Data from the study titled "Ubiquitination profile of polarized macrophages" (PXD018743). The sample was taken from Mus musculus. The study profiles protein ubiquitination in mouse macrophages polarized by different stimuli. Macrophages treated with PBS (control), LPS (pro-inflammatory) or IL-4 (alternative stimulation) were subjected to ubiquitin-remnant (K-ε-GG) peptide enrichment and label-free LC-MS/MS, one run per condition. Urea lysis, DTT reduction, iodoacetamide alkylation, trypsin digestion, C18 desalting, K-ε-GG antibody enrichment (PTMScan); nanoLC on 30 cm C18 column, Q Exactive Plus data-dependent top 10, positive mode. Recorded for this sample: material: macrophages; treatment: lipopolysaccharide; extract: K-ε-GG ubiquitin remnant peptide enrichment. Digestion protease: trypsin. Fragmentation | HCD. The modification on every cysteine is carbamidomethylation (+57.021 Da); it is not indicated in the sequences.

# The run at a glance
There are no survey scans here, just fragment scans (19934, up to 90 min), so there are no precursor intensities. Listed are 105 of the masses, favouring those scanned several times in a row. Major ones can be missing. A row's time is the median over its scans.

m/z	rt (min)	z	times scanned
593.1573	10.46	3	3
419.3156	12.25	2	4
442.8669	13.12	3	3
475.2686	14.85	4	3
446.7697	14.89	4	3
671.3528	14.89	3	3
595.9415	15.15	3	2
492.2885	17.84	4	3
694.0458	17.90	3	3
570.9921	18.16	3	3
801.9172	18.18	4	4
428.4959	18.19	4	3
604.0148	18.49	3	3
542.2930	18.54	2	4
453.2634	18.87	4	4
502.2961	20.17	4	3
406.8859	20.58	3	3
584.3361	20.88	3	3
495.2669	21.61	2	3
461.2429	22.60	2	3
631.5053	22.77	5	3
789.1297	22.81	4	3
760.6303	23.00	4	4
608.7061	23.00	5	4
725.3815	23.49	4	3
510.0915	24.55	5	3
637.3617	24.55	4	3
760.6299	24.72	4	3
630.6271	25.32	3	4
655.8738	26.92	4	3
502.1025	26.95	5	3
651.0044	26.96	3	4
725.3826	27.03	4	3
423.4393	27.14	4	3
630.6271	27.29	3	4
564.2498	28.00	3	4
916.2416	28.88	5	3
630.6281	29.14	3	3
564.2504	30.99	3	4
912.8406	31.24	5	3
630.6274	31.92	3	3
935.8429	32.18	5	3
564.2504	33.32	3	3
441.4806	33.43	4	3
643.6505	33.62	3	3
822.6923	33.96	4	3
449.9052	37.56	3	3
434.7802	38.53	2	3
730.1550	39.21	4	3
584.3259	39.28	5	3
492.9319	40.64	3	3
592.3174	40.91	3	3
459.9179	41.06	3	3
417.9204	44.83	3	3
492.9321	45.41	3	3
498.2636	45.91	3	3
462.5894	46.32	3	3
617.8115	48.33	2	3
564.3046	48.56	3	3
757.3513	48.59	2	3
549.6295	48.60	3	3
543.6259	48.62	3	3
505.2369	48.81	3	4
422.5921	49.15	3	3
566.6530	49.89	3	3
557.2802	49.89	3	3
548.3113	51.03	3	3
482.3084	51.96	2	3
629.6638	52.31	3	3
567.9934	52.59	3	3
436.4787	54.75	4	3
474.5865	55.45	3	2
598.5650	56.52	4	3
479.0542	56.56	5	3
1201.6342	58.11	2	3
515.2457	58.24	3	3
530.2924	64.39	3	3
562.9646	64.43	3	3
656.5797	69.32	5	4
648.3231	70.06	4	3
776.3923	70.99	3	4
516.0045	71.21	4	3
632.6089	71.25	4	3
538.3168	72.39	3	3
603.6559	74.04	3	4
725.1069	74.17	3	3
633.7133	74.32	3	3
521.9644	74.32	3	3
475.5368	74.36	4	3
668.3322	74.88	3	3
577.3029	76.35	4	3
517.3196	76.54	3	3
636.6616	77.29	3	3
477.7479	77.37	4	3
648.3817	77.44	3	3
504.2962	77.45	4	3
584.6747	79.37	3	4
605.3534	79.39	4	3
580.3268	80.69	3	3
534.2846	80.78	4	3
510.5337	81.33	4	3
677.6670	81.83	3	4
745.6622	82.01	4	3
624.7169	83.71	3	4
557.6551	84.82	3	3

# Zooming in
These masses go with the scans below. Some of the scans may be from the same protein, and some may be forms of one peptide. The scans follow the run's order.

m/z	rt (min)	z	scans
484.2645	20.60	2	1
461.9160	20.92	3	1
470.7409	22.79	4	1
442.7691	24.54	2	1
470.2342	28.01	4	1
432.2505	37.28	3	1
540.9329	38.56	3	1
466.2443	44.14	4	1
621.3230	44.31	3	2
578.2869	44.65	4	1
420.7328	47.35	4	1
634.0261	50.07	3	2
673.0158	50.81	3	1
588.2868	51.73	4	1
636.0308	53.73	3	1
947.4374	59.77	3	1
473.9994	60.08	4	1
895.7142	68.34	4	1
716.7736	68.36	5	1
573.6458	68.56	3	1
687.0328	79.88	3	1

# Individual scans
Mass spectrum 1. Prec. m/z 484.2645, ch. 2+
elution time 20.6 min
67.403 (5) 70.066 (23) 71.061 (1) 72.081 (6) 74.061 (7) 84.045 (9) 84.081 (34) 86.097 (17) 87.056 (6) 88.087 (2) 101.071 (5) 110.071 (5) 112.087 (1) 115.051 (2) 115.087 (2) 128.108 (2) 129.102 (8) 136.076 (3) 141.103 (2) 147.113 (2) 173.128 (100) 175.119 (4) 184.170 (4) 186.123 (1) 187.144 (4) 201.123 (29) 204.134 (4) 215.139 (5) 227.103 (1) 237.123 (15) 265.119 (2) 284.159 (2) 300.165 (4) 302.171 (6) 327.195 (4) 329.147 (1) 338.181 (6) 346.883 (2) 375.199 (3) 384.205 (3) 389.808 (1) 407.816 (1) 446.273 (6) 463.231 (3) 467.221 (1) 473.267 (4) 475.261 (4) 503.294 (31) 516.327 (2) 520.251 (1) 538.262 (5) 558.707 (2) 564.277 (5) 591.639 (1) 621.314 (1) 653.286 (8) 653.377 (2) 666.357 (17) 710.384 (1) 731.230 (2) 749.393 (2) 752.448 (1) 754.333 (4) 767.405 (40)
Explained peaks:
147.11 → y1 +K
204.13 → y2 +G
446.27 → y3 +K[+114.0429]
503.29 → y4 +G
666.36 → y5 +Y
767.41 → y6 +T
384.21 → y6 2+
201.12 → b2 +SI
302.17 → b3 +T
129.10 → y1-H2O
186.12 → y2-H2O
749.39 → y6-H2O
375.20 → y6-H2O 2+
284.16 → b3-H2O
173.13 → a2
475.26 → prec-H2O 2+
187.14 → internal-IT-CO
215.14 → internal-IT
237.12 → internal-TY-CO
265.12 → internal-TY
300.17 → internal-GK[+114.0429]
463.23 → internal-YGK[+114.0429]
520.25 → internal-YGK[+114.0429]G
564.28 → internal-TYGK[+114.0429]
74.06 → T immonium
84.08 → K-NH3 immonium
86.10 → L/I immonium
136.08 → Y immonium
Proposed sequence: SITYGK[+114.0429]GK
Est. probability: 99%
From: Nuclear pore complex protein Nup98-Nup96 (Nup98, Q6PFD9)

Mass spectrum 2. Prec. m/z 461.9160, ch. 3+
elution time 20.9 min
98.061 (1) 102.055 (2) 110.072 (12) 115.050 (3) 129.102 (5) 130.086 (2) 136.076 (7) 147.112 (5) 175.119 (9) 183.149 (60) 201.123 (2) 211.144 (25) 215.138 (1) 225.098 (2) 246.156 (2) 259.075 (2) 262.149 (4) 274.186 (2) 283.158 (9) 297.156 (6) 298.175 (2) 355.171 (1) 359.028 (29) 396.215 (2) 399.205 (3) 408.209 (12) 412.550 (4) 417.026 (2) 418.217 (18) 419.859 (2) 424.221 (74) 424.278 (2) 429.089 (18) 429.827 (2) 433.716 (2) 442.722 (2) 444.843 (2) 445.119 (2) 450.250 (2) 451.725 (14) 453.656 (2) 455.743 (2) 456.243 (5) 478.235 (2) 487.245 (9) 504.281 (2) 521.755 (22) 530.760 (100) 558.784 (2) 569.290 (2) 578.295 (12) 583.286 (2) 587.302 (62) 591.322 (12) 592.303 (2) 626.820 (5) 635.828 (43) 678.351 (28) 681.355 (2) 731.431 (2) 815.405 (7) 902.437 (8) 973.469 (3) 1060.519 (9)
Explained peaks:
175.12 → y1 +R
262.15 → y2 +S
591.32 → y4 +SK[+114.0429]
678.35 → y5 +S
815.41 → y6 +H
408.21 → y6 2+
902.44 → y7 +S
451.73 → y7 2+
973.47 → y8 +A
487.25 → y8 2+
1060.52 → y9 +S
530.76 → y9 2+
587.30 → y10 2+ +I
635.83 → y11 2+ +P
424.22 → y11 3+
211.14 → b2 +LP
399.21 → y6-H2O 2+
442.72 → y7-H2O 2+
478.24 → y8-H2O 2+
521.76 → y9-H2O 2+
578.30 → y10-H2O 2+
626.82 → y11-H2O 2+
183.15 → a2
456.24 → prec-NH3 3+
201.12 → internal-IS
225.10 → internal-SH
298.18 → internal-PIS
110.07 → H immonium
Proposed sequence: LPISASHSSK[+114.0429]SR
Est. probability: 99%
From: Nuclear pore complex protein Nup98-Nup96 (Nup98, Q6PFD9)

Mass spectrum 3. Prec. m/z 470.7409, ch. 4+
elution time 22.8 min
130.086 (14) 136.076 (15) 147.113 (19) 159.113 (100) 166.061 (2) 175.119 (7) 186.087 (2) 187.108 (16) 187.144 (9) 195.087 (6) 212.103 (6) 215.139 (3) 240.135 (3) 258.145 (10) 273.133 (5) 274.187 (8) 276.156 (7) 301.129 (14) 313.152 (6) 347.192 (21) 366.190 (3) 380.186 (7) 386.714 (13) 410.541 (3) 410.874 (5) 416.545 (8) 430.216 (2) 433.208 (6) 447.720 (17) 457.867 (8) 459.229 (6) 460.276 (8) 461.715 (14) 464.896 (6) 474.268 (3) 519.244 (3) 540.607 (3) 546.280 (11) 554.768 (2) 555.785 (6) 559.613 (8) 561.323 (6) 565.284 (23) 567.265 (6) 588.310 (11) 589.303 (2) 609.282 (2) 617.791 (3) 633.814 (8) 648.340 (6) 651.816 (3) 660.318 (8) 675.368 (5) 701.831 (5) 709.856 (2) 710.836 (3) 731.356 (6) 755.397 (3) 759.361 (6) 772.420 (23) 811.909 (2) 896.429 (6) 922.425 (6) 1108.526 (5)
Explained peaks:
147.11 → y1 +K
276.16 → y2 +E
347.19 → y3 +A
460.28 → y4 +I
561.32 → y5 +T
675.37 → y6 +N
772.42 → y7 +P
386.71 → y7 2+
565.28 → y10 2+ +GHY
633.81 → y11 2+ +H
811.91 → y13 2+ +NK[+114.0429]
187.11 → b2 +SV
258.15 → b3 +A
1108.53 → b9
554.77 → b9 2+
660.32 → b11 2+ +PN
710.84 → b12 2+ +T
130.09 → y1-NH3
755.40 → y7-NH3
240.14 → b3-H2O
701.83 → b12-H2O 2+
159.11 → a2
186.09 → internal-AN
187.14 → internal-TI-CO
195.09 → internal-HG
212.10 → internal-PN
215.14 → internal-TI
273.13 → internal-HY-CO
301.13 → internal-HY
313.15 → internal-PNT
136.08 → Y immonium
Proposed sequence: SVANK[+114.0429]HGHYPNTIAEK
Est. probability: 99%
From: Phosphoinositide 3-kinase adapter protein 1 (Pik3ap1, Q9EQ32)

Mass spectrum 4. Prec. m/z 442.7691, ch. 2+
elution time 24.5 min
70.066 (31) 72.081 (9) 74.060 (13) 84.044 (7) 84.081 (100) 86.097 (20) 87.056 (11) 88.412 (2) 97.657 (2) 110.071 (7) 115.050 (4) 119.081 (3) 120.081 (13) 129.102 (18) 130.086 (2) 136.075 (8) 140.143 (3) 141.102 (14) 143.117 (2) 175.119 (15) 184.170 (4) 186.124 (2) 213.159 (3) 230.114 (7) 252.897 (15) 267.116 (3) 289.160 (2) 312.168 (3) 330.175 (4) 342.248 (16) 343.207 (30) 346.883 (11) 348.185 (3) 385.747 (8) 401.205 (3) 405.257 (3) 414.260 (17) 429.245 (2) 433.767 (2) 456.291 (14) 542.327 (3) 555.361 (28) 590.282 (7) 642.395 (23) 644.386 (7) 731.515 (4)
Explained peaks:
175.12 → y1 +R
343.21 → y3 +PA
456.29 → y4 +L
555.36 → y5 +V
642.40 → y6 +S
330.18 → b2 +K[+114.0429]S
429.25 → b3 +V
542.33 → b4 +L
312.17 → b2-H2O
433.77 → prec-H2O 2+
70.07 → P immonium
72.08 → V immonium
86.10 → L/I immonium
Proposed sequence: K[+114.0429]SVLPAR
Est. probability: 99%
From: Phosphoinositide 3-kinase adapter protein 1 (Pik3ap1, Q9EQ32)

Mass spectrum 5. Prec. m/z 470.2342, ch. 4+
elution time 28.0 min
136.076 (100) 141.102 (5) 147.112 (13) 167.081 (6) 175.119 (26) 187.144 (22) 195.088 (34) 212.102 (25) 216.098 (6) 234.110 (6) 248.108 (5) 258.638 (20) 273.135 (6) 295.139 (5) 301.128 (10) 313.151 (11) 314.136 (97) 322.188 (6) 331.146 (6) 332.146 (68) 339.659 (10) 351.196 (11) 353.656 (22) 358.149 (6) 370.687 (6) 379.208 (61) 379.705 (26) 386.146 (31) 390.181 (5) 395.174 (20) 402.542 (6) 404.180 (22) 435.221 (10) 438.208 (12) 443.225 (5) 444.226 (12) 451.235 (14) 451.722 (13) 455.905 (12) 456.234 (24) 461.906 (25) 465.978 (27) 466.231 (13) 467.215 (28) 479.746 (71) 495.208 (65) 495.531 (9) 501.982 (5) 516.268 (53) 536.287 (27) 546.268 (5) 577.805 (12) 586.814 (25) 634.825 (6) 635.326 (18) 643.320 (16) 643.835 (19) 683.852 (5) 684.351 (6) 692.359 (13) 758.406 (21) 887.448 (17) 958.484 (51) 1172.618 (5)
Explained peaks:
175.12 → y1 +R
322.19 → y2 +F
379.21 → y3 +G
516.27 → y4 +H
258.64 → y4 2+
758.41 → y5 +K[+114.0429]
379.71 → y5 2+
887.45 → y6 +E
444.23 → y6 2+
958.48 → y7 +A
479.75 → y7 2+
536.29 → y8 2+ +I
1172.62 → y9 +T
586.81 → y9 2+
643.84 → y10 2+ +N
692.36 → y11 2+ +P
461.91 → y11 3+
195.09 → b2 +HG
332.15 → b3 +H
495.21 → b4 +Y
248.11 → b4 2+
353.66 → b6 2+ +PN
404.18 → b7 2+ +T
435.22 → y6-H2O 2+
577.81 → y9-H2O 2+
634.83 → y10-H2O 2+
635.33 → y10-NH3 2+
683.85 → y11-NH3 2+
314.14 → b3-H2O
395.17 → b7-H2O 2+
467.22 → a4
465.98 → prec-NH3 4+
212.10 → internal-PN
216.10 → internal-NT
273.14 → internal-HY-CO
295.14 → internal-PNT-H2O
301.13 → internal-HY
313.15 → internal-PNT
358.15 → internal-GHY
443.23 → internal-AEK[+114.0429]
136.08 → Y immonium
466.23 → prec-NH3 4+ isotope
684.35 → y11-NH3 2+ isotope
Proposed sequence: HGHYPNTIAEK[+114.0429]HGFR
Est. probability: 99%
From: Phosphoinositide 3-kinase adapter protein 1 (Pik3ap1, Q9EQ32)

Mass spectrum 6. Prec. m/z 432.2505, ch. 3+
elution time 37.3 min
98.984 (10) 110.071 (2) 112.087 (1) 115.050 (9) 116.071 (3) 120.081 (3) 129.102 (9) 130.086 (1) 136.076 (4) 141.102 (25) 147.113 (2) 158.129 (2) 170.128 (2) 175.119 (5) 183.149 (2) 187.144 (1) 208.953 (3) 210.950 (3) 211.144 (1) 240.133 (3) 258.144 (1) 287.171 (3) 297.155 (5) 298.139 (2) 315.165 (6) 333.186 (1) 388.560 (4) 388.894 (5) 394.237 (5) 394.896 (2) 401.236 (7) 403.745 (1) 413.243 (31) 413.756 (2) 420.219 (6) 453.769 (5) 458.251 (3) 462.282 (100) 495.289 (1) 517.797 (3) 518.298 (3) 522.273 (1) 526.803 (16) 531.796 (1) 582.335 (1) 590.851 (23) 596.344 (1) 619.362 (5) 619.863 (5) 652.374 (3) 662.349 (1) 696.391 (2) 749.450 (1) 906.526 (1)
Explained peaks:
175.12 → y1 +R
458.25 → y3 +PW
413.76 → y6 2+ +LVR
462.28 → y7 2+ +P
526.80 → y8 2+ +E
596.34 → y4-H2O
696.39 → y5-NH3
906.53 → y7-NH3
453.77 → y7-NH3 2+
517.80 → y8-H2O 2+
183.15 → internal-PL-CO
211.14 → internal-PL
749.45 → internal-PLVRPW
112.09 → R-NH3 immonium
518.30 → y8-H2O 2+ isotope
Proposed sequence: K[+114.0429]EPLVRPWR
Est. probability: 99%
From: Phosphoinositide 3-kinase adapter protein 1 (Pik3ap1, Q9EQ32)

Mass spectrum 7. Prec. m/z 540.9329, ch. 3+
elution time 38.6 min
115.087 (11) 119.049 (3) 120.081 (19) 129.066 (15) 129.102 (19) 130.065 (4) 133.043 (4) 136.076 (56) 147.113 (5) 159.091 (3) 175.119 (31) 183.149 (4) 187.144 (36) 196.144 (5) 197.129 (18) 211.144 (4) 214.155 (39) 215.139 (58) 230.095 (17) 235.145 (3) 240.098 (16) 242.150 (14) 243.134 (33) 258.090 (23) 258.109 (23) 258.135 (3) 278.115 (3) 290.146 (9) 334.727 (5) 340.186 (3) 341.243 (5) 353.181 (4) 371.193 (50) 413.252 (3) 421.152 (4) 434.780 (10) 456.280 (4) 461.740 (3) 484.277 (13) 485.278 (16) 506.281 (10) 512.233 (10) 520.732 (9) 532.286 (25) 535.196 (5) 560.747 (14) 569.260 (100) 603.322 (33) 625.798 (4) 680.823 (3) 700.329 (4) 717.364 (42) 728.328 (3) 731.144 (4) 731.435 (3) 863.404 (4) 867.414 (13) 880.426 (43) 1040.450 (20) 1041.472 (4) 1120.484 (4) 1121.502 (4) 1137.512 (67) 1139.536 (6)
Explained peaks:
175.12 → y1 +R
290.15 → y2 +D
532.29 → y3 +K[+114.0429]
603.32 → y4 +A
717.36 → y5 +N
880.43 → y6 +Y
1040.45 → y7 +C
520.73 → y7 2+
1137.51 → y8 +P
569.26 → y8 2+
625.80 → y9 2+ +I
243.13 → b2 +IE
371.19 → b3 +Q
484.28 → b4 +I
258.14 → y3-NH3 2+
863.40 → y6-NH3
1120.48 → y8-NH3
560.75 → y8-NH3 2+
680.82 → y10-H2O 2+
353.18 → b3-H2O
215.14 → a2
456.28 → a4
183.15 → internal-IP-CO
211.14 → internal-IP
214.16 → internal-QI-CO
230.10 → internal-PC-CO
240.10 → internal-EQ-H2O
242.15 → internal-QI
258.09 → internal-PC
258.11 → internal-EQ
278.12 → internal-YN
421.15 → internal-PCY
535.20 → internal-PCYN
133.04 → C(cam) immonium
136.08 → Y immonium
Proposed sequence: IEQIPCYNAK[+114.0429]DR
Est. probability: 99%
From: Nuclear pore complex protein Nup98-Nup96 (Nup98, Q6PFD9)

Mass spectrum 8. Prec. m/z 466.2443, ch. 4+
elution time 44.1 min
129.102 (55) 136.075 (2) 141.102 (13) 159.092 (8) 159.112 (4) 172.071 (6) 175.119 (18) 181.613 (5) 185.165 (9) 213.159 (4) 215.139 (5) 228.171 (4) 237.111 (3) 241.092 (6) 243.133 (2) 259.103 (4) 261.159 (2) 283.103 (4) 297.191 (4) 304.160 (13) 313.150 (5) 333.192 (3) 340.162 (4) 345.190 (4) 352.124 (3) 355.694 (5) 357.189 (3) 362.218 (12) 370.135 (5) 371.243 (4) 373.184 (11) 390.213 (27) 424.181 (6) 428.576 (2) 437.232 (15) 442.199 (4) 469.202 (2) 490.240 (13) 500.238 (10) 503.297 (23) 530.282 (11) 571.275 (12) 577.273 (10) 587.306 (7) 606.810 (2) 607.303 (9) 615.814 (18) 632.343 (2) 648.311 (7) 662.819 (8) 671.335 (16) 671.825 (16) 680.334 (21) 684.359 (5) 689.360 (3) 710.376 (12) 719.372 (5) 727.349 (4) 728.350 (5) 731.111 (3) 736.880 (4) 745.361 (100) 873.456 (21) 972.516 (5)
Explained peaks:
175.12 → y1 +R
304.16 → y2 +E
490.24 → y3 +W
577.27 → y4 +S
648.31 → y5 +A
745.36 → y6 +P
373.18 → y6 2+
873.46 → y7 +K
437.23 → y7 2+
972.52 → y8 +V
530.28 → y9 2+ +S
587.31 → y10 2+ +N
615.81 → y11 2+ +G
680.33 → y12 2+ +E
736.88 → y13 2+ +L
390.21 → b2 +K[+114.0429]F
503.30 → b3 +L
632.34 → b4 +E
689.36 → b5 +G
237.11 → y3-NH3 2+
727.35 → y6-H2O
606.81 → y11-H2O 2+
607.30 → y11-NH3 2+
671.34 → y12-H2O 2+
671.83 → y12-NH3 2+
362.22 → a2
172.07 → internal-GN
215.14 → internal-LE-CO
228.17 → internal-VK
241.09 → internal-GNS-H2O
243.13 → internal-LE
259.10 → internal-GNS
261.16 → internal-FL
297.19 → internal-KPA
159.09 → W immonium
Proposed sequence: K[+114.0429]FLEGNSVKPASWER
Est. probability: 99%
From: Phosphoinositide 3-kinase adapter protein 1 (Pik3ap1, Q9EQ32)

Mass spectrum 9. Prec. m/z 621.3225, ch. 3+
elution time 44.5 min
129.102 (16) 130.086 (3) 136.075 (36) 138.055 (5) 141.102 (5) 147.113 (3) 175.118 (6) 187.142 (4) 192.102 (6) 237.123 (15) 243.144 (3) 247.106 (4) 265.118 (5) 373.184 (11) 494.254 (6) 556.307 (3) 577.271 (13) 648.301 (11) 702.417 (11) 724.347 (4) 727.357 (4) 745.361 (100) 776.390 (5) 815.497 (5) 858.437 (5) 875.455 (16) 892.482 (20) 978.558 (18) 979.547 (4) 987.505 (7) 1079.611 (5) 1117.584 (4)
The same neutral mass as scan 8, in a different charge state and at about the same time. A modification may sit on another residue here, which would move the fragments between the two sites. The peaks in common include scan 8's y1, y4, y5, y6 and y6 2+.
Explained peaks:
175.12 → y1 +R
577.27 → y4 +SWE
648.30 → y5 +A
745.36 → y6 +P
373.18 → y6 2+
987.51 → y7 +K[+114.0429]
494.25 → y7 2+
776.39 → b7
875.46 → b8 +V
1117.58 → b9 +K[+114.0429]
727.36 → y6-H2O
858.44 → b8-NH3
Proposed sequence: KFLEGNSVK[+114.0429]PASWER
Est. probability: 90%
From: Phosphoinositide 3-kinase adapter protein 1 (Pik3ap1, Q9EQ32)

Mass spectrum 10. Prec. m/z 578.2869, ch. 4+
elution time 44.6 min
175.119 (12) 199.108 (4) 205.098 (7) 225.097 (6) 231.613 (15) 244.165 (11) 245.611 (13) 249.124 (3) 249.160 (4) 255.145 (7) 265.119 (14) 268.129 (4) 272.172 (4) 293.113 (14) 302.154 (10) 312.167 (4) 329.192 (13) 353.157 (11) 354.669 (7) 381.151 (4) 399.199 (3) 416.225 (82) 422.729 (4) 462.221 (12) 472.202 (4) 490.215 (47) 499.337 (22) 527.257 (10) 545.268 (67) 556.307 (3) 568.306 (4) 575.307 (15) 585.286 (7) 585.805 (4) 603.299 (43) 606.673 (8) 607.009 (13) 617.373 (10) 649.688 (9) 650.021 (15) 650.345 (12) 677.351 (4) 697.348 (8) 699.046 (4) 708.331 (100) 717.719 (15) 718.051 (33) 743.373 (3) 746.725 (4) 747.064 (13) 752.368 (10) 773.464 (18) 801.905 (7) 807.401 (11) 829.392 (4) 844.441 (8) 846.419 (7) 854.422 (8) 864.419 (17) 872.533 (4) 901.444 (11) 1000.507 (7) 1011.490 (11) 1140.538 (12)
Explained peaks:
175.12 → y1 +R
272.17 → y2 +P
329.19 → y3 +G
416.23 → y4 +S
545.27 → y5 +E
708.33 → y6 +Y
354.67 → y6 2+
807.40 → y7 +V
864.42 → y8 +G
1011.49 → y9 +F
1140.54 → y10 +E
854.42 → y14 2+
225.10 → b2 +HS
353.16 → b3 +Q
490.22 → b4 +H
245.61 → b4 2+
603.30 → b5 +L
302.15 → b5 2+
829.39 → b7 +PE
585.81 → b9 2+ +K[+114.0429]V
752.37 → b12 2+ +EFG
801.91 → b13 2+ +V
255.15 → y2-NH3
312.17 → y3-NH3
399.20 → y4-NH3
527.26 → y5-H2O
472.20 → b4-H2O
585.29 → b5-H2O
462.22 → a4
575.31 → a5
205.10 → internal-FG
265.12 → internal-YE-CO
293.11 → internal-YE
568.31 → internal-PEK[+114.0429]V
697.35 → internal-PEK[+114.0429]VE
Proposed sequence: HSQHLPEK[+114.0429]VEFGVYESGPR
Est. probability: 99%
From: Phosphoinositide 3-kinase adapter protein 1 (Pik3ap1, Q9EQ32)

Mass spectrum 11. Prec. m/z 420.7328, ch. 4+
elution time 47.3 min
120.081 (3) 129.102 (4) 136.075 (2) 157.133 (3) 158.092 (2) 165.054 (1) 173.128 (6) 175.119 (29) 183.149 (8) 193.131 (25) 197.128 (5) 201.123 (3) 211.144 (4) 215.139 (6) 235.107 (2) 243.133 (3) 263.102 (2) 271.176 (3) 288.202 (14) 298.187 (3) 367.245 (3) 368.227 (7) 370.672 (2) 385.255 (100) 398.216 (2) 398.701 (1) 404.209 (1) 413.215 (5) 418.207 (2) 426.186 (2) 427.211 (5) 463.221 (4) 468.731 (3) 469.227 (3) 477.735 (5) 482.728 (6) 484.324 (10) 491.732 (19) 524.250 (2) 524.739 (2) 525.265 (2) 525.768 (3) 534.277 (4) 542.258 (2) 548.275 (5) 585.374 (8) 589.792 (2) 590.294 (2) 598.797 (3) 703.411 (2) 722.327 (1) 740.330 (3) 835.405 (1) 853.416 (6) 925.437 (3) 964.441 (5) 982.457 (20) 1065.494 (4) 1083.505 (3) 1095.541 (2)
Explained peaks:
175.12 → y1 +R
288.20 → y2 +I
385.26 → y3 +P
193.13 → y3 2+
484.32 → y4 +V
585.37 → y5 +T
740.33 → b6
370.67 → b6 2+
853.42 → b7 +L
427.21 → b7 2+
982.46 → b8 +E
491.73 → b8 2+
1095.54 → b9 +I
548.28 → b9 2+
598.80 → b10 2+ +T
158.09 → y1-NH3
271.18 → y2-NH3
367.25 → y3-H2O
368.23 → y3-NH3
722.33 → b6-H2O
835.41 → b7-H2O
418.21 → b7-H2O 2+
964.44 → b8-H2O
482.73 → b8-H2O 2+
589.79 → b10-H2O 2+
173.13 → internal-TV-CO
183.15 → internal-PI-CO
197.13 → internal-VP
201.12 → internal-TV
211.14 → internal-PI
215.14 → internal-IT
243.13 → internal-LE
590.29 → b10-H2O 2+ isotope
Proposed sequence: SGK[+114.0429]HTDLEITVPIR
Est. probability: 99%
From: Phosphoinositide 3-kinase adapter protein 1 (Pik3ap1, Q9EQ32)

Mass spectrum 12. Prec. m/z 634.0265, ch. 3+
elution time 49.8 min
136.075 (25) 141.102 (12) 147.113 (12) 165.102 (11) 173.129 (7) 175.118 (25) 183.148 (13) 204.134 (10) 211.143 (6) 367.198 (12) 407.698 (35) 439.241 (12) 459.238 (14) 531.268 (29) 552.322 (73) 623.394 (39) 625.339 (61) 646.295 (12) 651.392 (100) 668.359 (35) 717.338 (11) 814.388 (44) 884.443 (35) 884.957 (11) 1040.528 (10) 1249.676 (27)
Explained peaks:
147.11 → y1 +K
204.13 → y2 +G
367.20 → y3 +Y
668.36 → y6 +SIT
1249.68 → y10
625.34 → y10 2+
439.24 → b4
552.32 → b5 +L
651.39 → b6 +V
623.39 → a6
183.15 → internal-PL-CO
211.14 → internal-PL
136.08 → Y immonium
Proposed sequence: RQPGLVPLEK[+114.0429]SITYGK
Est. probability: 90%
From: Nuclear pore complex protein Nup98-Nup96 (Nup98, Q6PFD9)

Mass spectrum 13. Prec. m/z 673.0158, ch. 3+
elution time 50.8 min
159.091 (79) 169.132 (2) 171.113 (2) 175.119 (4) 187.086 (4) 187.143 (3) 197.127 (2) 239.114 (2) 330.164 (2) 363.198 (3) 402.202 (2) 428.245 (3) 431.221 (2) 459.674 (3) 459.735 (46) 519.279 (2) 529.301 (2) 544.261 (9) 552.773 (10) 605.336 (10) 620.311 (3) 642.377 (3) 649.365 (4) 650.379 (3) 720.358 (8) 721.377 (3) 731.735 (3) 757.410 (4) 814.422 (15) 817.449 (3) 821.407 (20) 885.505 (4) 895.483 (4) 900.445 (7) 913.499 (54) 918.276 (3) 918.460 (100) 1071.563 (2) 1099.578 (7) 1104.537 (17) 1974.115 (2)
Explained peaks:
175.12 → y1 +R
363.20 → y3 +TS
605.34 → y4 +K[+114.0429]
720.36 → y5 +D
821.41 → y6 +T
918.46 → y7 +P
459.74 → y7 2+
1104.54 → y8 +W
552.77 → y8 2+
428.25 → b4
529.30 → b5 +T
642.38 → b6 +L
757.41 → b7 +D
814.42 → b8 +G
913.50 → b9 +V
1099.58 → b10 +W
402.20 → y6-H2O 2+
900.45 → y7-H2O
544.26 → y8-NH3 2+
895.48 → b9-H2O
885.51 → a9
330.16 → internal-EVT
431.22 → internal-K[+114.0429]TS
159.09 → W immonium
Proposed sequence: KAEVTLDGVWPTDK[+114.0429]TSR
Est. probability: 99%
From: Nuclear pore complex protein Nup98-Nup96 (Nup98, Q6PFD9)

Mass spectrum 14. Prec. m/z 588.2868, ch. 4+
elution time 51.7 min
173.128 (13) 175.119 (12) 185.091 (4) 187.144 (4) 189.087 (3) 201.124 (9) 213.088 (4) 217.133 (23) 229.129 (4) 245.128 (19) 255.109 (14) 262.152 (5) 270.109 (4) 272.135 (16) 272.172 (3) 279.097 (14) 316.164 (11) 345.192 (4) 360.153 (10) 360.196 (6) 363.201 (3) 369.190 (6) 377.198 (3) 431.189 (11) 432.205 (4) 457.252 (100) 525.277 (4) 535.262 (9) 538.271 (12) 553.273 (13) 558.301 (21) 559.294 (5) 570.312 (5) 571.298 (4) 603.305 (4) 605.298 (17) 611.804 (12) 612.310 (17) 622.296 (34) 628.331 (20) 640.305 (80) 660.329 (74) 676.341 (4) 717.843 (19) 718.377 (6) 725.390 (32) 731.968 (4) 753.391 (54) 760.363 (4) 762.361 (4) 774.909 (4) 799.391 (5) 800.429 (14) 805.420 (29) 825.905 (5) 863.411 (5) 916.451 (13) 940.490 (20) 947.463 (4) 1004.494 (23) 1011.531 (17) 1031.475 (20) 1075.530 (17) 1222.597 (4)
Explained peaks:
175.12 → y1 +R
360.20 → y3 +GQ
457.25 → y4 +P
229.13 → y4 2+
558.30 → y5 +T
800.43 → y6 +K[+114.0429]
1004.49 → y8 +GM[+15.9949]
1075.53 → y9 +A
538.27 → y9 2+
1222.60 → y10 +F
611.80 → y10 2+
660.33 → y11 2+ +P
717.84 → y12 2+ +D
272.14 → b2 +DR
369.19 → b3 +P
553.27 → b5 +PS
640.31 → b6 +S
753.39 → b7 +I
377.20 → b7 2+
916.45 → b8 +Y
1031.48 → b9 +D
940.49 → y8-CH4SO
1011.53 → y9-CH4SO
628.33 → y11-CH4SO 2+
255.11 → b2-NH3
535.26 → b5-H2O
622.30 → b6-H2O
525.28 → a5
612.31 → a6
725.39 → a7
173.13 → internal-SI-CO
185.09 → internal-PS
201.12 → internal-SI
213.09 → internal-DP
217.13 → internal-PF-CO
245.13 → internal-PF
279.10 → internal-YD
316.16 → internal-PFA
360.15 → internal-DPF
431.19 → internal-DPFA
762.36 → internal-PFAGM[+15.9949]K[+114.0429]
Proposed sequence: DRPPSSIYDPFAGM[+15.9949]K[+114.0429]TPGQR
Est. probability: 99%
From: Phosphoinositide 3-kinase adapter protein 1 (Pik3ap1, Q9EQ32)

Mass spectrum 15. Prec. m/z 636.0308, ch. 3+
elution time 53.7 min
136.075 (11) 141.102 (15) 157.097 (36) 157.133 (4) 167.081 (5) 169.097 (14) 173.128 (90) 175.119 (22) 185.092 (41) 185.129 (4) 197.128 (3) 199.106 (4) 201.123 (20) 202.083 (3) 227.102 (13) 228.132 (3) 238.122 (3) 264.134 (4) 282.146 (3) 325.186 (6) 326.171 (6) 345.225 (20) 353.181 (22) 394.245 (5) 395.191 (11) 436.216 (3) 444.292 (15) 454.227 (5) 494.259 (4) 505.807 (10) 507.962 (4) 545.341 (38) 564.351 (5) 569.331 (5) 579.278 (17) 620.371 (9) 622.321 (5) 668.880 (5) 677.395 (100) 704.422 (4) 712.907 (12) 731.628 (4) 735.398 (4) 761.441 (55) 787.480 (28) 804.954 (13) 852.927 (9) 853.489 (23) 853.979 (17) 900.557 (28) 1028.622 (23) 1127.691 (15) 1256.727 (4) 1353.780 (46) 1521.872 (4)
Explained peaks:
175.12 → y1 +R
345.23 → y3 +GI
444.29 → y4 +V
545.34 → y5 +T
787.48 → y6 +K[+114.0429]
394.25 → y6 2+
900.56 → y7 +L
1028.62 → y8 +Q
1127.69 → y9 +V
564.35 → y9 2+
1256.73 → y10 +E
1353.78 → y11 +P
677.40 → y11 2+
712.91 → y12 2+ +A
1521.87 → y13 +P
761.44 → y13 2+
804.95 → y14 2+ +S
853.49 → y15 2+ +P
201.12 → b2 +TV
505.81 → y8-H2O 2+
668.88 → y11-NH3 2+
173.13 → a2
141.10 → internal-PA-CO
157.10 → internal-VG
167.08 → internal-PS-H2O
169.10 → internal-PA
185.09 → internal-PS
197.13 → internal-VP
199.11 → internal-PE-CO
227.10 → internal-PE
228.13 → internal-VQ
264.13 → internal-PSP-H2O
282.15 → internal-PSP
326.17 → internal-PEV
353.18 → internal-PSPA
395.19 → internal-PAPE
454.23 → internal-PEVQ
494.26 → internal-PAPEV
579.28 → internal-PSPAPE
622.32 → internal-PAPEVQ
Proposed sequence: TVPSPAPEVQLK[+114.0429]TVGIR
Est. probability: 99%
From: Nuclear pore complex protein Nup98-Nup96 (Nup98, Q6PFD9)

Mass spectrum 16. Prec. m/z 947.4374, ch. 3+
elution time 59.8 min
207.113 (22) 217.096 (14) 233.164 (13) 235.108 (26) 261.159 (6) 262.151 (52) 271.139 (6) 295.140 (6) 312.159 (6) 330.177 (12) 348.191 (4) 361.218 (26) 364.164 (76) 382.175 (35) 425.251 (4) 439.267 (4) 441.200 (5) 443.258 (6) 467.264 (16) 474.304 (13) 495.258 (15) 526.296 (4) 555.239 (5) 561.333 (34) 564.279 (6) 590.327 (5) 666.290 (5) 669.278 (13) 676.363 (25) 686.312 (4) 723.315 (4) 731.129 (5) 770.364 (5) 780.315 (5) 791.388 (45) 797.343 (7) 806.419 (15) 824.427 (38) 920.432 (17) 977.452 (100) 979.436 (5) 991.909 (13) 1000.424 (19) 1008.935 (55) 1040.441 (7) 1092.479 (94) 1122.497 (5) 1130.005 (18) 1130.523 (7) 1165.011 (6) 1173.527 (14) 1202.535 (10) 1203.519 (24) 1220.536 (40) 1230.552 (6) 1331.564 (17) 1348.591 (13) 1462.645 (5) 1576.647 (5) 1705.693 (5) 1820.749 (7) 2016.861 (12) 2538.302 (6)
Explained peaks:
262.15 → y2 +SR
361.22 → y3 +V
474.30 → y4 +L
561.33 → y5 +S
676.36 → y6 +D
791.39 → y7 +D
920.43 → y8 +E
977.45 → y9 +G
1092.48 → y10 +D
1220.54 → y11 +Q
1348.59 → y12 +Q
1462.65 → y13 +N
1820.75 → y16 +DEN
2016.86 → y18 +PV
1008.94 → y18 2+
1130.01 → y19 2+ +K[+114.0429]
1173.53 → y20 2+ +S
235.11 → b2 +FS
382.18 → b3 +F
495.26 → b4 +L
824.43 → b6 +SK[+114.0429]
1202.54 → y11-H2O
1203.52 → y11-NH3
1331.56 → y12-NH3
666.29 → y12-NH3 2+
723.32 → y13-NH3 2+
1000.42 → y18-NH3 2+
1165.01 → y20-NH3 2+
217.10 → b2-H2O
364.16 → b3-H2O
564.28 → b5-H2O
806.42 → b6-H2O
207.11 → a2
467.26 → a4
233.16 → internal-FL-CO
261.16 → internal-FL
330.18 → internal-SK[+114.0429]
348.19 → internal-SFL
425.25 → internal-LSK[+114.0429]-H2O
439.27 → internal-K[+114.0429]PV
441.20 → internal-PVDE
443.26 → internal-LSK[+114.0429]
526.30 → internal-SK[+114.0429]PV
555.24 → internal-PVDEN
590.33 → internal-FLSK[+114.0429]
669.28 → internal-PVDENN
Proposed sequence: FSFLSK[+114.0429]PVDENNQQDGEDDSLVSR
Est. probability: 99%
From: Nuclear pore complex protein Nup98-Nup96 (Nup98, Q6PFD9)

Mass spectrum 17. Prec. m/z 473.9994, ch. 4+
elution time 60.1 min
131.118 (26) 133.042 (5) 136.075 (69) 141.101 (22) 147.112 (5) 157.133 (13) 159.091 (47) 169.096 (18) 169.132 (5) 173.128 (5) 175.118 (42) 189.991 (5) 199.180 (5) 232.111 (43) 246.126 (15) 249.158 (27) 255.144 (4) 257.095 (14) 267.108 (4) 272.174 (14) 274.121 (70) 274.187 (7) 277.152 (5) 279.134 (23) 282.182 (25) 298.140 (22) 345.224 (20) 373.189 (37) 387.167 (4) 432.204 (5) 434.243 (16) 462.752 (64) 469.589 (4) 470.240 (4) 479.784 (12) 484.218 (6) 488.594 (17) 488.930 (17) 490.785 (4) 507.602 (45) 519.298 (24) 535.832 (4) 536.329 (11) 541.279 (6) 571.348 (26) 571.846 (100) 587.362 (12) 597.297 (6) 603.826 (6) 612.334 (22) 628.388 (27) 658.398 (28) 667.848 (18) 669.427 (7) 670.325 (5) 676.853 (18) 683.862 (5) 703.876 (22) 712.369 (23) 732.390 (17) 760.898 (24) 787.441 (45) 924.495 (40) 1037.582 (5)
Explained peaks:
175.12 → y1 +R
274.19 → y2 +V
345.22 → y3 +A
587.36 → y4 +K[+114.0429]
658.40 → y5 +A
787.44 → y6 +E
924.50 → y7 +H
462.75 → y7 2+
1037.58 → y8 +I
519.30 → y8 2+
612.33 → y9 2+ +W
676.85 → y10 2+ +E
712.37 → y11 2+ +A
760.90 → y12 2+ +P
507.60 → y12 3+
274.12 → b2 +LC
373.19 → b3 +V
470.24 → b4 +P
541.28 → b5 +A
670.33 → b6 +E
603.83 → y9-NH3 2+
667.85 → y10-H2O 2+
246.13 → a2
141.10 → internal-PA-CO
169.10 → internal-PA
267.11 → internal-HE
298.14 → internal-PAE
387.17 → internal-AEW
484.22 → internal-PAEW
133.04 → C(cam) immonium
159.09 → W immonium
Proposed sequence: LCVPAEWIHEAK[+114.0429]AVR
Est. probability: 99%
From: Nuclear pore complex protein Nup98-Nup96 (Nup98, Q6PFD9)

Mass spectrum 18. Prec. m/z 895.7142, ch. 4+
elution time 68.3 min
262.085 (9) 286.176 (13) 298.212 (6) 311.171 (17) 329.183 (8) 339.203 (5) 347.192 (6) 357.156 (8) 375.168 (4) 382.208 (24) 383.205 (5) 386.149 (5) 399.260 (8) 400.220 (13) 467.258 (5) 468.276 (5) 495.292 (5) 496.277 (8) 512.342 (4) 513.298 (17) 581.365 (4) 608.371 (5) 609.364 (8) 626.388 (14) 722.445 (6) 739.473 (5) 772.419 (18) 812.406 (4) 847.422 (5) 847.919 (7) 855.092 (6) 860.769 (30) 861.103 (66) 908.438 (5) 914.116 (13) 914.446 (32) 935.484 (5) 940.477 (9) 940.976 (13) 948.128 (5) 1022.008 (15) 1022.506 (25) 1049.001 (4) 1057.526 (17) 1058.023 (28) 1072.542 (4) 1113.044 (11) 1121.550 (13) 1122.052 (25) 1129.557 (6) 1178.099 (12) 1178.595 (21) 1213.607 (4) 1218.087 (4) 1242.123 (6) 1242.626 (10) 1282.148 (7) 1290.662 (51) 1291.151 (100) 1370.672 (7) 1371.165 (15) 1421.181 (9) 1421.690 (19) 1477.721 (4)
Explained peaks:
347.19 → y3 +AEK
772.42 → y7
935.48 → y8 +Y
1072.54 → y9 +H
1129.56 → y10 +G
847.42 → y14 2+
940.48 → y16 2+ +SV
1022.01 → y17 2+ +Y
1057.53 → y18 2+ +A
1121.55 → y19 2+ +Q
1178.10 → y20 2+ +L
1213.61 → y21 2+ +A
1242.12 → y22 2+ +G
1290.66 → y23 2+ +P
860.77 → y23 3+
1370.67 → y24 2+ +C
914.12 → y24 3+
1421.18 → y25 2+ +T
1477.72 → y26 2+ +L
329.18 → b3 +NLT
400.22 → b4 +A
513.30 → b5 +L
626.39 → b6 +L
739.47 → b7 +L
1049.00 → y18-NH3 2+
1113.04 → y19-NH3 2+
1282.15 → y23-NH3 2+
311.17 → b3-H2O
382.21 → b4-H2O
495.29 → b5-H2O
496.28 → b5-NH3
608.37 → b6-H2O
609.36 → b6-NH3
722.45 → b7-NH3
262.09 → internal-TC
286.18 → internal-LTA
298.21 → internal-ALL
339.20 → internal-PGAL
357.16 → internal-LTC-H2O
375.17 → internal-LTC
386.15 → internal-CPGA
399.26 → internal-LTAL
467.26 → internal-PGALQ
847.92 → y14 2+ isotope
861.10 → y23 3+ isotope
914.45 → y24 3+ isotope
940.98 → y16 2+ isotope
1022.51 → y17 2+ isotope
1058.02 → y18 2+ isotope
1122.05 → y19 2+ isotope
1178.60 → y20 2+ isotope
1242.63 → y22 2+ isotope
1371.17 → y24 2+ isotope
1421.69 → y25 2+ isotope
Proposed sequence: NLTALLLTCPGALQAYSVANK[+114.0429]HGHYPNTIAEK
Est. probability: 99%
From: Phosphoinositide 3-kinase adapter protein 1 (Pik3ap1, Q9EQ32)

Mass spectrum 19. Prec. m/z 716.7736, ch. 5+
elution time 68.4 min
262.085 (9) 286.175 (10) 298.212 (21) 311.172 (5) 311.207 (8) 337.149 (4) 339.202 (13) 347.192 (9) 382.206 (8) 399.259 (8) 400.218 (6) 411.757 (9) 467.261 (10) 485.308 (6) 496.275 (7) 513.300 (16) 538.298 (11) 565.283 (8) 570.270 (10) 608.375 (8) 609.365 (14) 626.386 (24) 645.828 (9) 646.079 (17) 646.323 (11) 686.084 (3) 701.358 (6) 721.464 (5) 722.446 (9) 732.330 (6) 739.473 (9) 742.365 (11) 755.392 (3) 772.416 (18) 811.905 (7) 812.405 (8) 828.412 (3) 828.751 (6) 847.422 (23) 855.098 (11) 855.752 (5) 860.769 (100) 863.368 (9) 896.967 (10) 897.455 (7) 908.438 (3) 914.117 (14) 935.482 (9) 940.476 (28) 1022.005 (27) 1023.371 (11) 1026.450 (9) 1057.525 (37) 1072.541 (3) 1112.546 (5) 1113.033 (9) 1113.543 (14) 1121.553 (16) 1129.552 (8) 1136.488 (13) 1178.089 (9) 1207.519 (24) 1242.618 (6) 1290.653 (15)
Same neutral mass as scan 18, in a different charge state and at about the same time. Shared peaks include scan 18's y16 2+, y17 2+, y18 2+, y19 2+, y20 2+, y23 2+, y23 3+ and y24 3+.
Explained peaks:
347.19 → y3 +AEK
772.42 → y7
935.48 → y8 +Y
1072.54 → y9 +H
1129.55 → y10 +G
565.28 → y10 2+
811.91 → y13 2+ +NK[+114.0429]H
847.42 → y14 2+ +A
896.97 → y15 2+ +V
940.48 → y16 2+ +S
1022.01 → y17 2+ +Y
1057.53 → y18 2+ +A
1121.55 → y19 2+ +Q
1178.09 → y20 2+ +L
828.41 → y22 3+ +GA
1290.65 → y23 2+ +P
860.77 → y23 3+
914.12 → y24 3+ +C
400.22 → b4
513.30 → b5 +L
626.39 → b6 +L
739.47 → b7 +L
755.39 → y7-NH3
1112.55 → y10-NH3
1113.03 → y19-NH3 2+
311.17 → b3-H2O
382.21 → b4-H2O
496.28 → b5-NH3
608.38 → b6-H2O
609.37 → b6-NH3
721.46 → b7-H2O
722.45 → b7-NH3
485.31 → a5
262.09 → internal-TC
286.18 → internal-LTA
298.21 → internal-ALL
339.20 → internal-PGAL
399.26 → internal-LTAL
467.26 → internal-PGALQ
538.30 → internal-PGALQA
812.41 → y13 2+ isotope
828.75 → y22 3+ isotope
1113.54 → y19-NH3 2+ isotope
Proposed sequence: NLTALLLTCPGALQAYSVANK[+114.0429]HGHYPNTIAEK
Est. probability: 99%
From: Phosphoinositide 3-kinase adapter protein 1 (Pik3ap1, Q9EQ32)

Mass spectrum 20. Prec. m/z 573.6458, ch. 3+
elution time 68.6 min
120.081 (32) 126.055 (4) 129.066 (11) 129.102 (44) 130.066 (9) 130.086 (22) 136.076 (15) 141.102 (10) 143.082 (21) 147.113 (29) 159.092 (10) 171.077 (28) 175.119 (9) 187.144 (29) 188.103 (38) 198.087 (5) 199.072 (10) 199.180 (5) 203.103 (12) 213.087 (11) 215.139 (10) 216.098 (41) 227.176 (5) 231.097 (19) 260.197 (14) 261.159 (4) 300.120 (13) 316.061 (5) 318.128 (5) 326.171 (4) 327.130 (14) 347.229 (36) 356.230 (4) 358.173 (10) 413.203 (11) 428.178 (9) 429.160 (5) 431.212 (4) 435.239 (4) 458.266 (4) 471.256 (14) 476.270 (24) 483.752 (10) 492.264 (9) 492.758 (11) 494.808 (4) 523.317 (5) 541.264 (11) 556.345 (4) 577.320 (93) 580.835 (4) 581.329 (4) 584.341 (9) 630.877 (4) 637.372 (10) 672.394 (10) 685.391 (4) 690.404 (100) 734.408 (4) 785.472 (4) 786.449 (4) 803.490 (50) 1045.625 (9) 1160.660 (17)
Explained peaks:
147.11 → y1 +K
260.20 → y2 +L
347.23 → y3 +S
476.27 → y4 +E
577.32 → y5 +T
690.40 → y6 +L
803.49 → y7 +L
1045.63 → y8 +K[+114.0429]
523.32 → y8 2+
1160.66 → y9 +D
580.84 → y9 2+
637.37 → y10 2+ +L
216.10 → b2 +NT
129.10 → y1-H2O
130.09 → y1-NH3
458.27 → y4-H2O
672.39 → y6-H2O
785.47 → y7-H2O
198.09 → b2-H2O
199.07 → b2-NH3
327.13 → b3-H2O
428.18 → b4-H2O
429.16 → b4-NH3
541.26 → b5-H2O
188.10 → a2
187.14 → internal-TL-CO
199.18 → internal-LL-CO
203.10 → internal-TE-CO
213.09 → internal-TE-H2O
215.14 → internal-TL
227.18 → internal-LL
231.10 → internal-TE
300.12 → internal-TES-H2O
318.13 → internal-TES
356.23 → internal-K[+114.0429]L
358.17 → internal-DK[+114.0429]
431.21 → internal-LTES
471.26 → internal-LDK[+114.0429]
584.34 → internal-LDK[+114.0429]L
Proposed sequence: NTETLDK[+114.0429]LLTESLK
Est. probability: 99%
From: Phosphoinositide 3-kinase adapter protein 1 (Pik3ap1, Q9EQ32)

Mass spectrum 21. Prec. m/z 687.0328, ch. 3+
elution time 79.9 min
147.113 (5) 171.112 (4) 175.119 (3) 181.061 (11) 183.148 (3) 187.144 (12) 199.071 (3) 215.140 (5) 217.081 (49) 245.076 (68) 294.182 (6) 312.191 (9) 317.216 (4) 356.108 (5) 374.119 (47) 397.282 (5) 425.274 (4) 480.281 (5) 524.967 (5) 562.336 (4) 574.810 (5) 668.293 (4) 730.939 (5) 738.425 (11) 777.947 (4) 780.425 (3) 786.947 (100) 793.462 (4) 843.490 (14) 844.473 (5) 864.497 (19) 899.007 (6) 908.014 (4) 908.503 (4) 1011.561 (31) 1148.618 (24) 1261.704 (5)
Explained peaks:
147.11 → y1 +K
317.22 → y3 +GL
480.28 → y4 +Y
793.46 → y6 +AK[+114.0429]
864.50 → y7 +A
1011.56 → y8 +F
1148.62 → y9 +H
574.81 → y9 2+
1261.70 → y10 +L
738.43 → y12 2+ +TL
786.95 → y13 2+ +P
843.49 → y14 2+ +L
908.01 → y15 2+ +E
245.08 → b2 +DE
374.12 → b3 +E
777.95 → y13-H2O 2+
899.01 → y15-H2O 2+
356.11 → b3-H2O
217.08 → a2
171.11 → internal-GL
187.14 → internal-TL-CO
215.14 → internal-TL
294.18 → internal-LPT-H2O
312.19 → internal-LPT
425.27 → internal-LPTL
562.34 → internal-PTLLH
Proposed sequence: DEELPTLLHFAAK[+114.0429]YGLK
Est. probability: 99%
From: Phosphoinositide 3-kinase adapter protein 1 (Pik3ap1, Q9EQ32)

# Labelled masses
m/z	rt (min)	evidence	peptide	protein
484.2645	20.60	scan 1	SITYGK[+114.0429]GK	Nup98
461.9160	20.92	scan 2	LPISASHSSK[+114.0429]SR	Nup98
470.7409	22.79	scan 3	SVANK[+114.0429]HGHYPNTIAEK	Pik3ap1
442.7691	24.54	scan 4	K[+114.0429]SVLPAR	Pik3ap1
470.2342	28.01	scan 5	HGHYPNTIAEK[+114.0429]HGFR	Pik3ap1
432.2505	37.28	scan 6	K[+114.0429]EPLVRPWR	Pik3ap1
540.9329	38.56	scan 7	IEQIPCYNAK[+114.0429]DR	Nup98
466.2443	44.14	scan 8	K[+114.0429]FLEGNSVKPASWER	Pik3ap1
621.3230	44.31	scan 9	KFLEGNSVK[+114.0429]PASWER	Pik3ap1
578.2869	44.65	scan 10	HSQHLPEK[+114.0429]VEFGVYESGPR	Pik3ap1
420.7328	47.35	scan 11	SGK[+114.0429]HTDLEITVPIR	Pik3ap1
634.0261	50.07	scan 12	RQPGLVPLEK[+114.0429]SITYGK	Nup98
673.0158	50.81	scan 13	KAEVTLDGVWPTDK[+114.0429]TSR	Nup98
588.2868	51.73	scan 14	DRPPSSIYDPFAGM[+15.9949]K[+114.0429]TPGQR	Pik3ap1
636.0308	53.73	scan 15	TVPSPAPEVQLK[+114.0429]TVGIR	Nup98
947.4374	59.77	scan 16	FSFLSK[+114.0429]PVDENNQQDGEDDSLVSR	Nup98
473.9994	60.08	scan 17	LCVPAEWIHEAK[+114.0429]AVR	Nup98
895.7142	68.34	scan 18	NLTALLLTCPGALQAYSVANK[+114.0429]HGHYPNTIAEK	Pik3ap1
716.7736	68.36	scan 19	NLTALLLTCPGALQAYSVANK[+114.0429]HGHYPNTIAEK	Pik3ap1
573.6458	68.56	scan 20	NTETLDK[+114.0429]LLTESLK	Pik3ap1
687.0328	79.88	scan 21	DEELPTLLHFAAK[+114.0429]YGLK	Pik3ap1

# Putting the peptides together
- Scans 1, 2, 7, 12, 13, 15, 16 and 17: 8 peptides of Nuclear pore complex protein Nup98-Nup96 (Nup98, Q6PFD9). These scans cover residues 634-657, 818-834, 1030-1041, 1095-1129, 1608-1622 and 1729-1740 of its 1816 residues.
- Scans 3, 4, 5, 6, 8, 9, 10, 11, 14, 18, 19, 20 and 21: 11 peptides of Phosphoinositide 3-kinase adapter protein 1 (Pik3ap1, Q9EQ32). These scans cover residues 294-307, 334-386, 488-502, 578-606 and 667-706 of its 811 residues.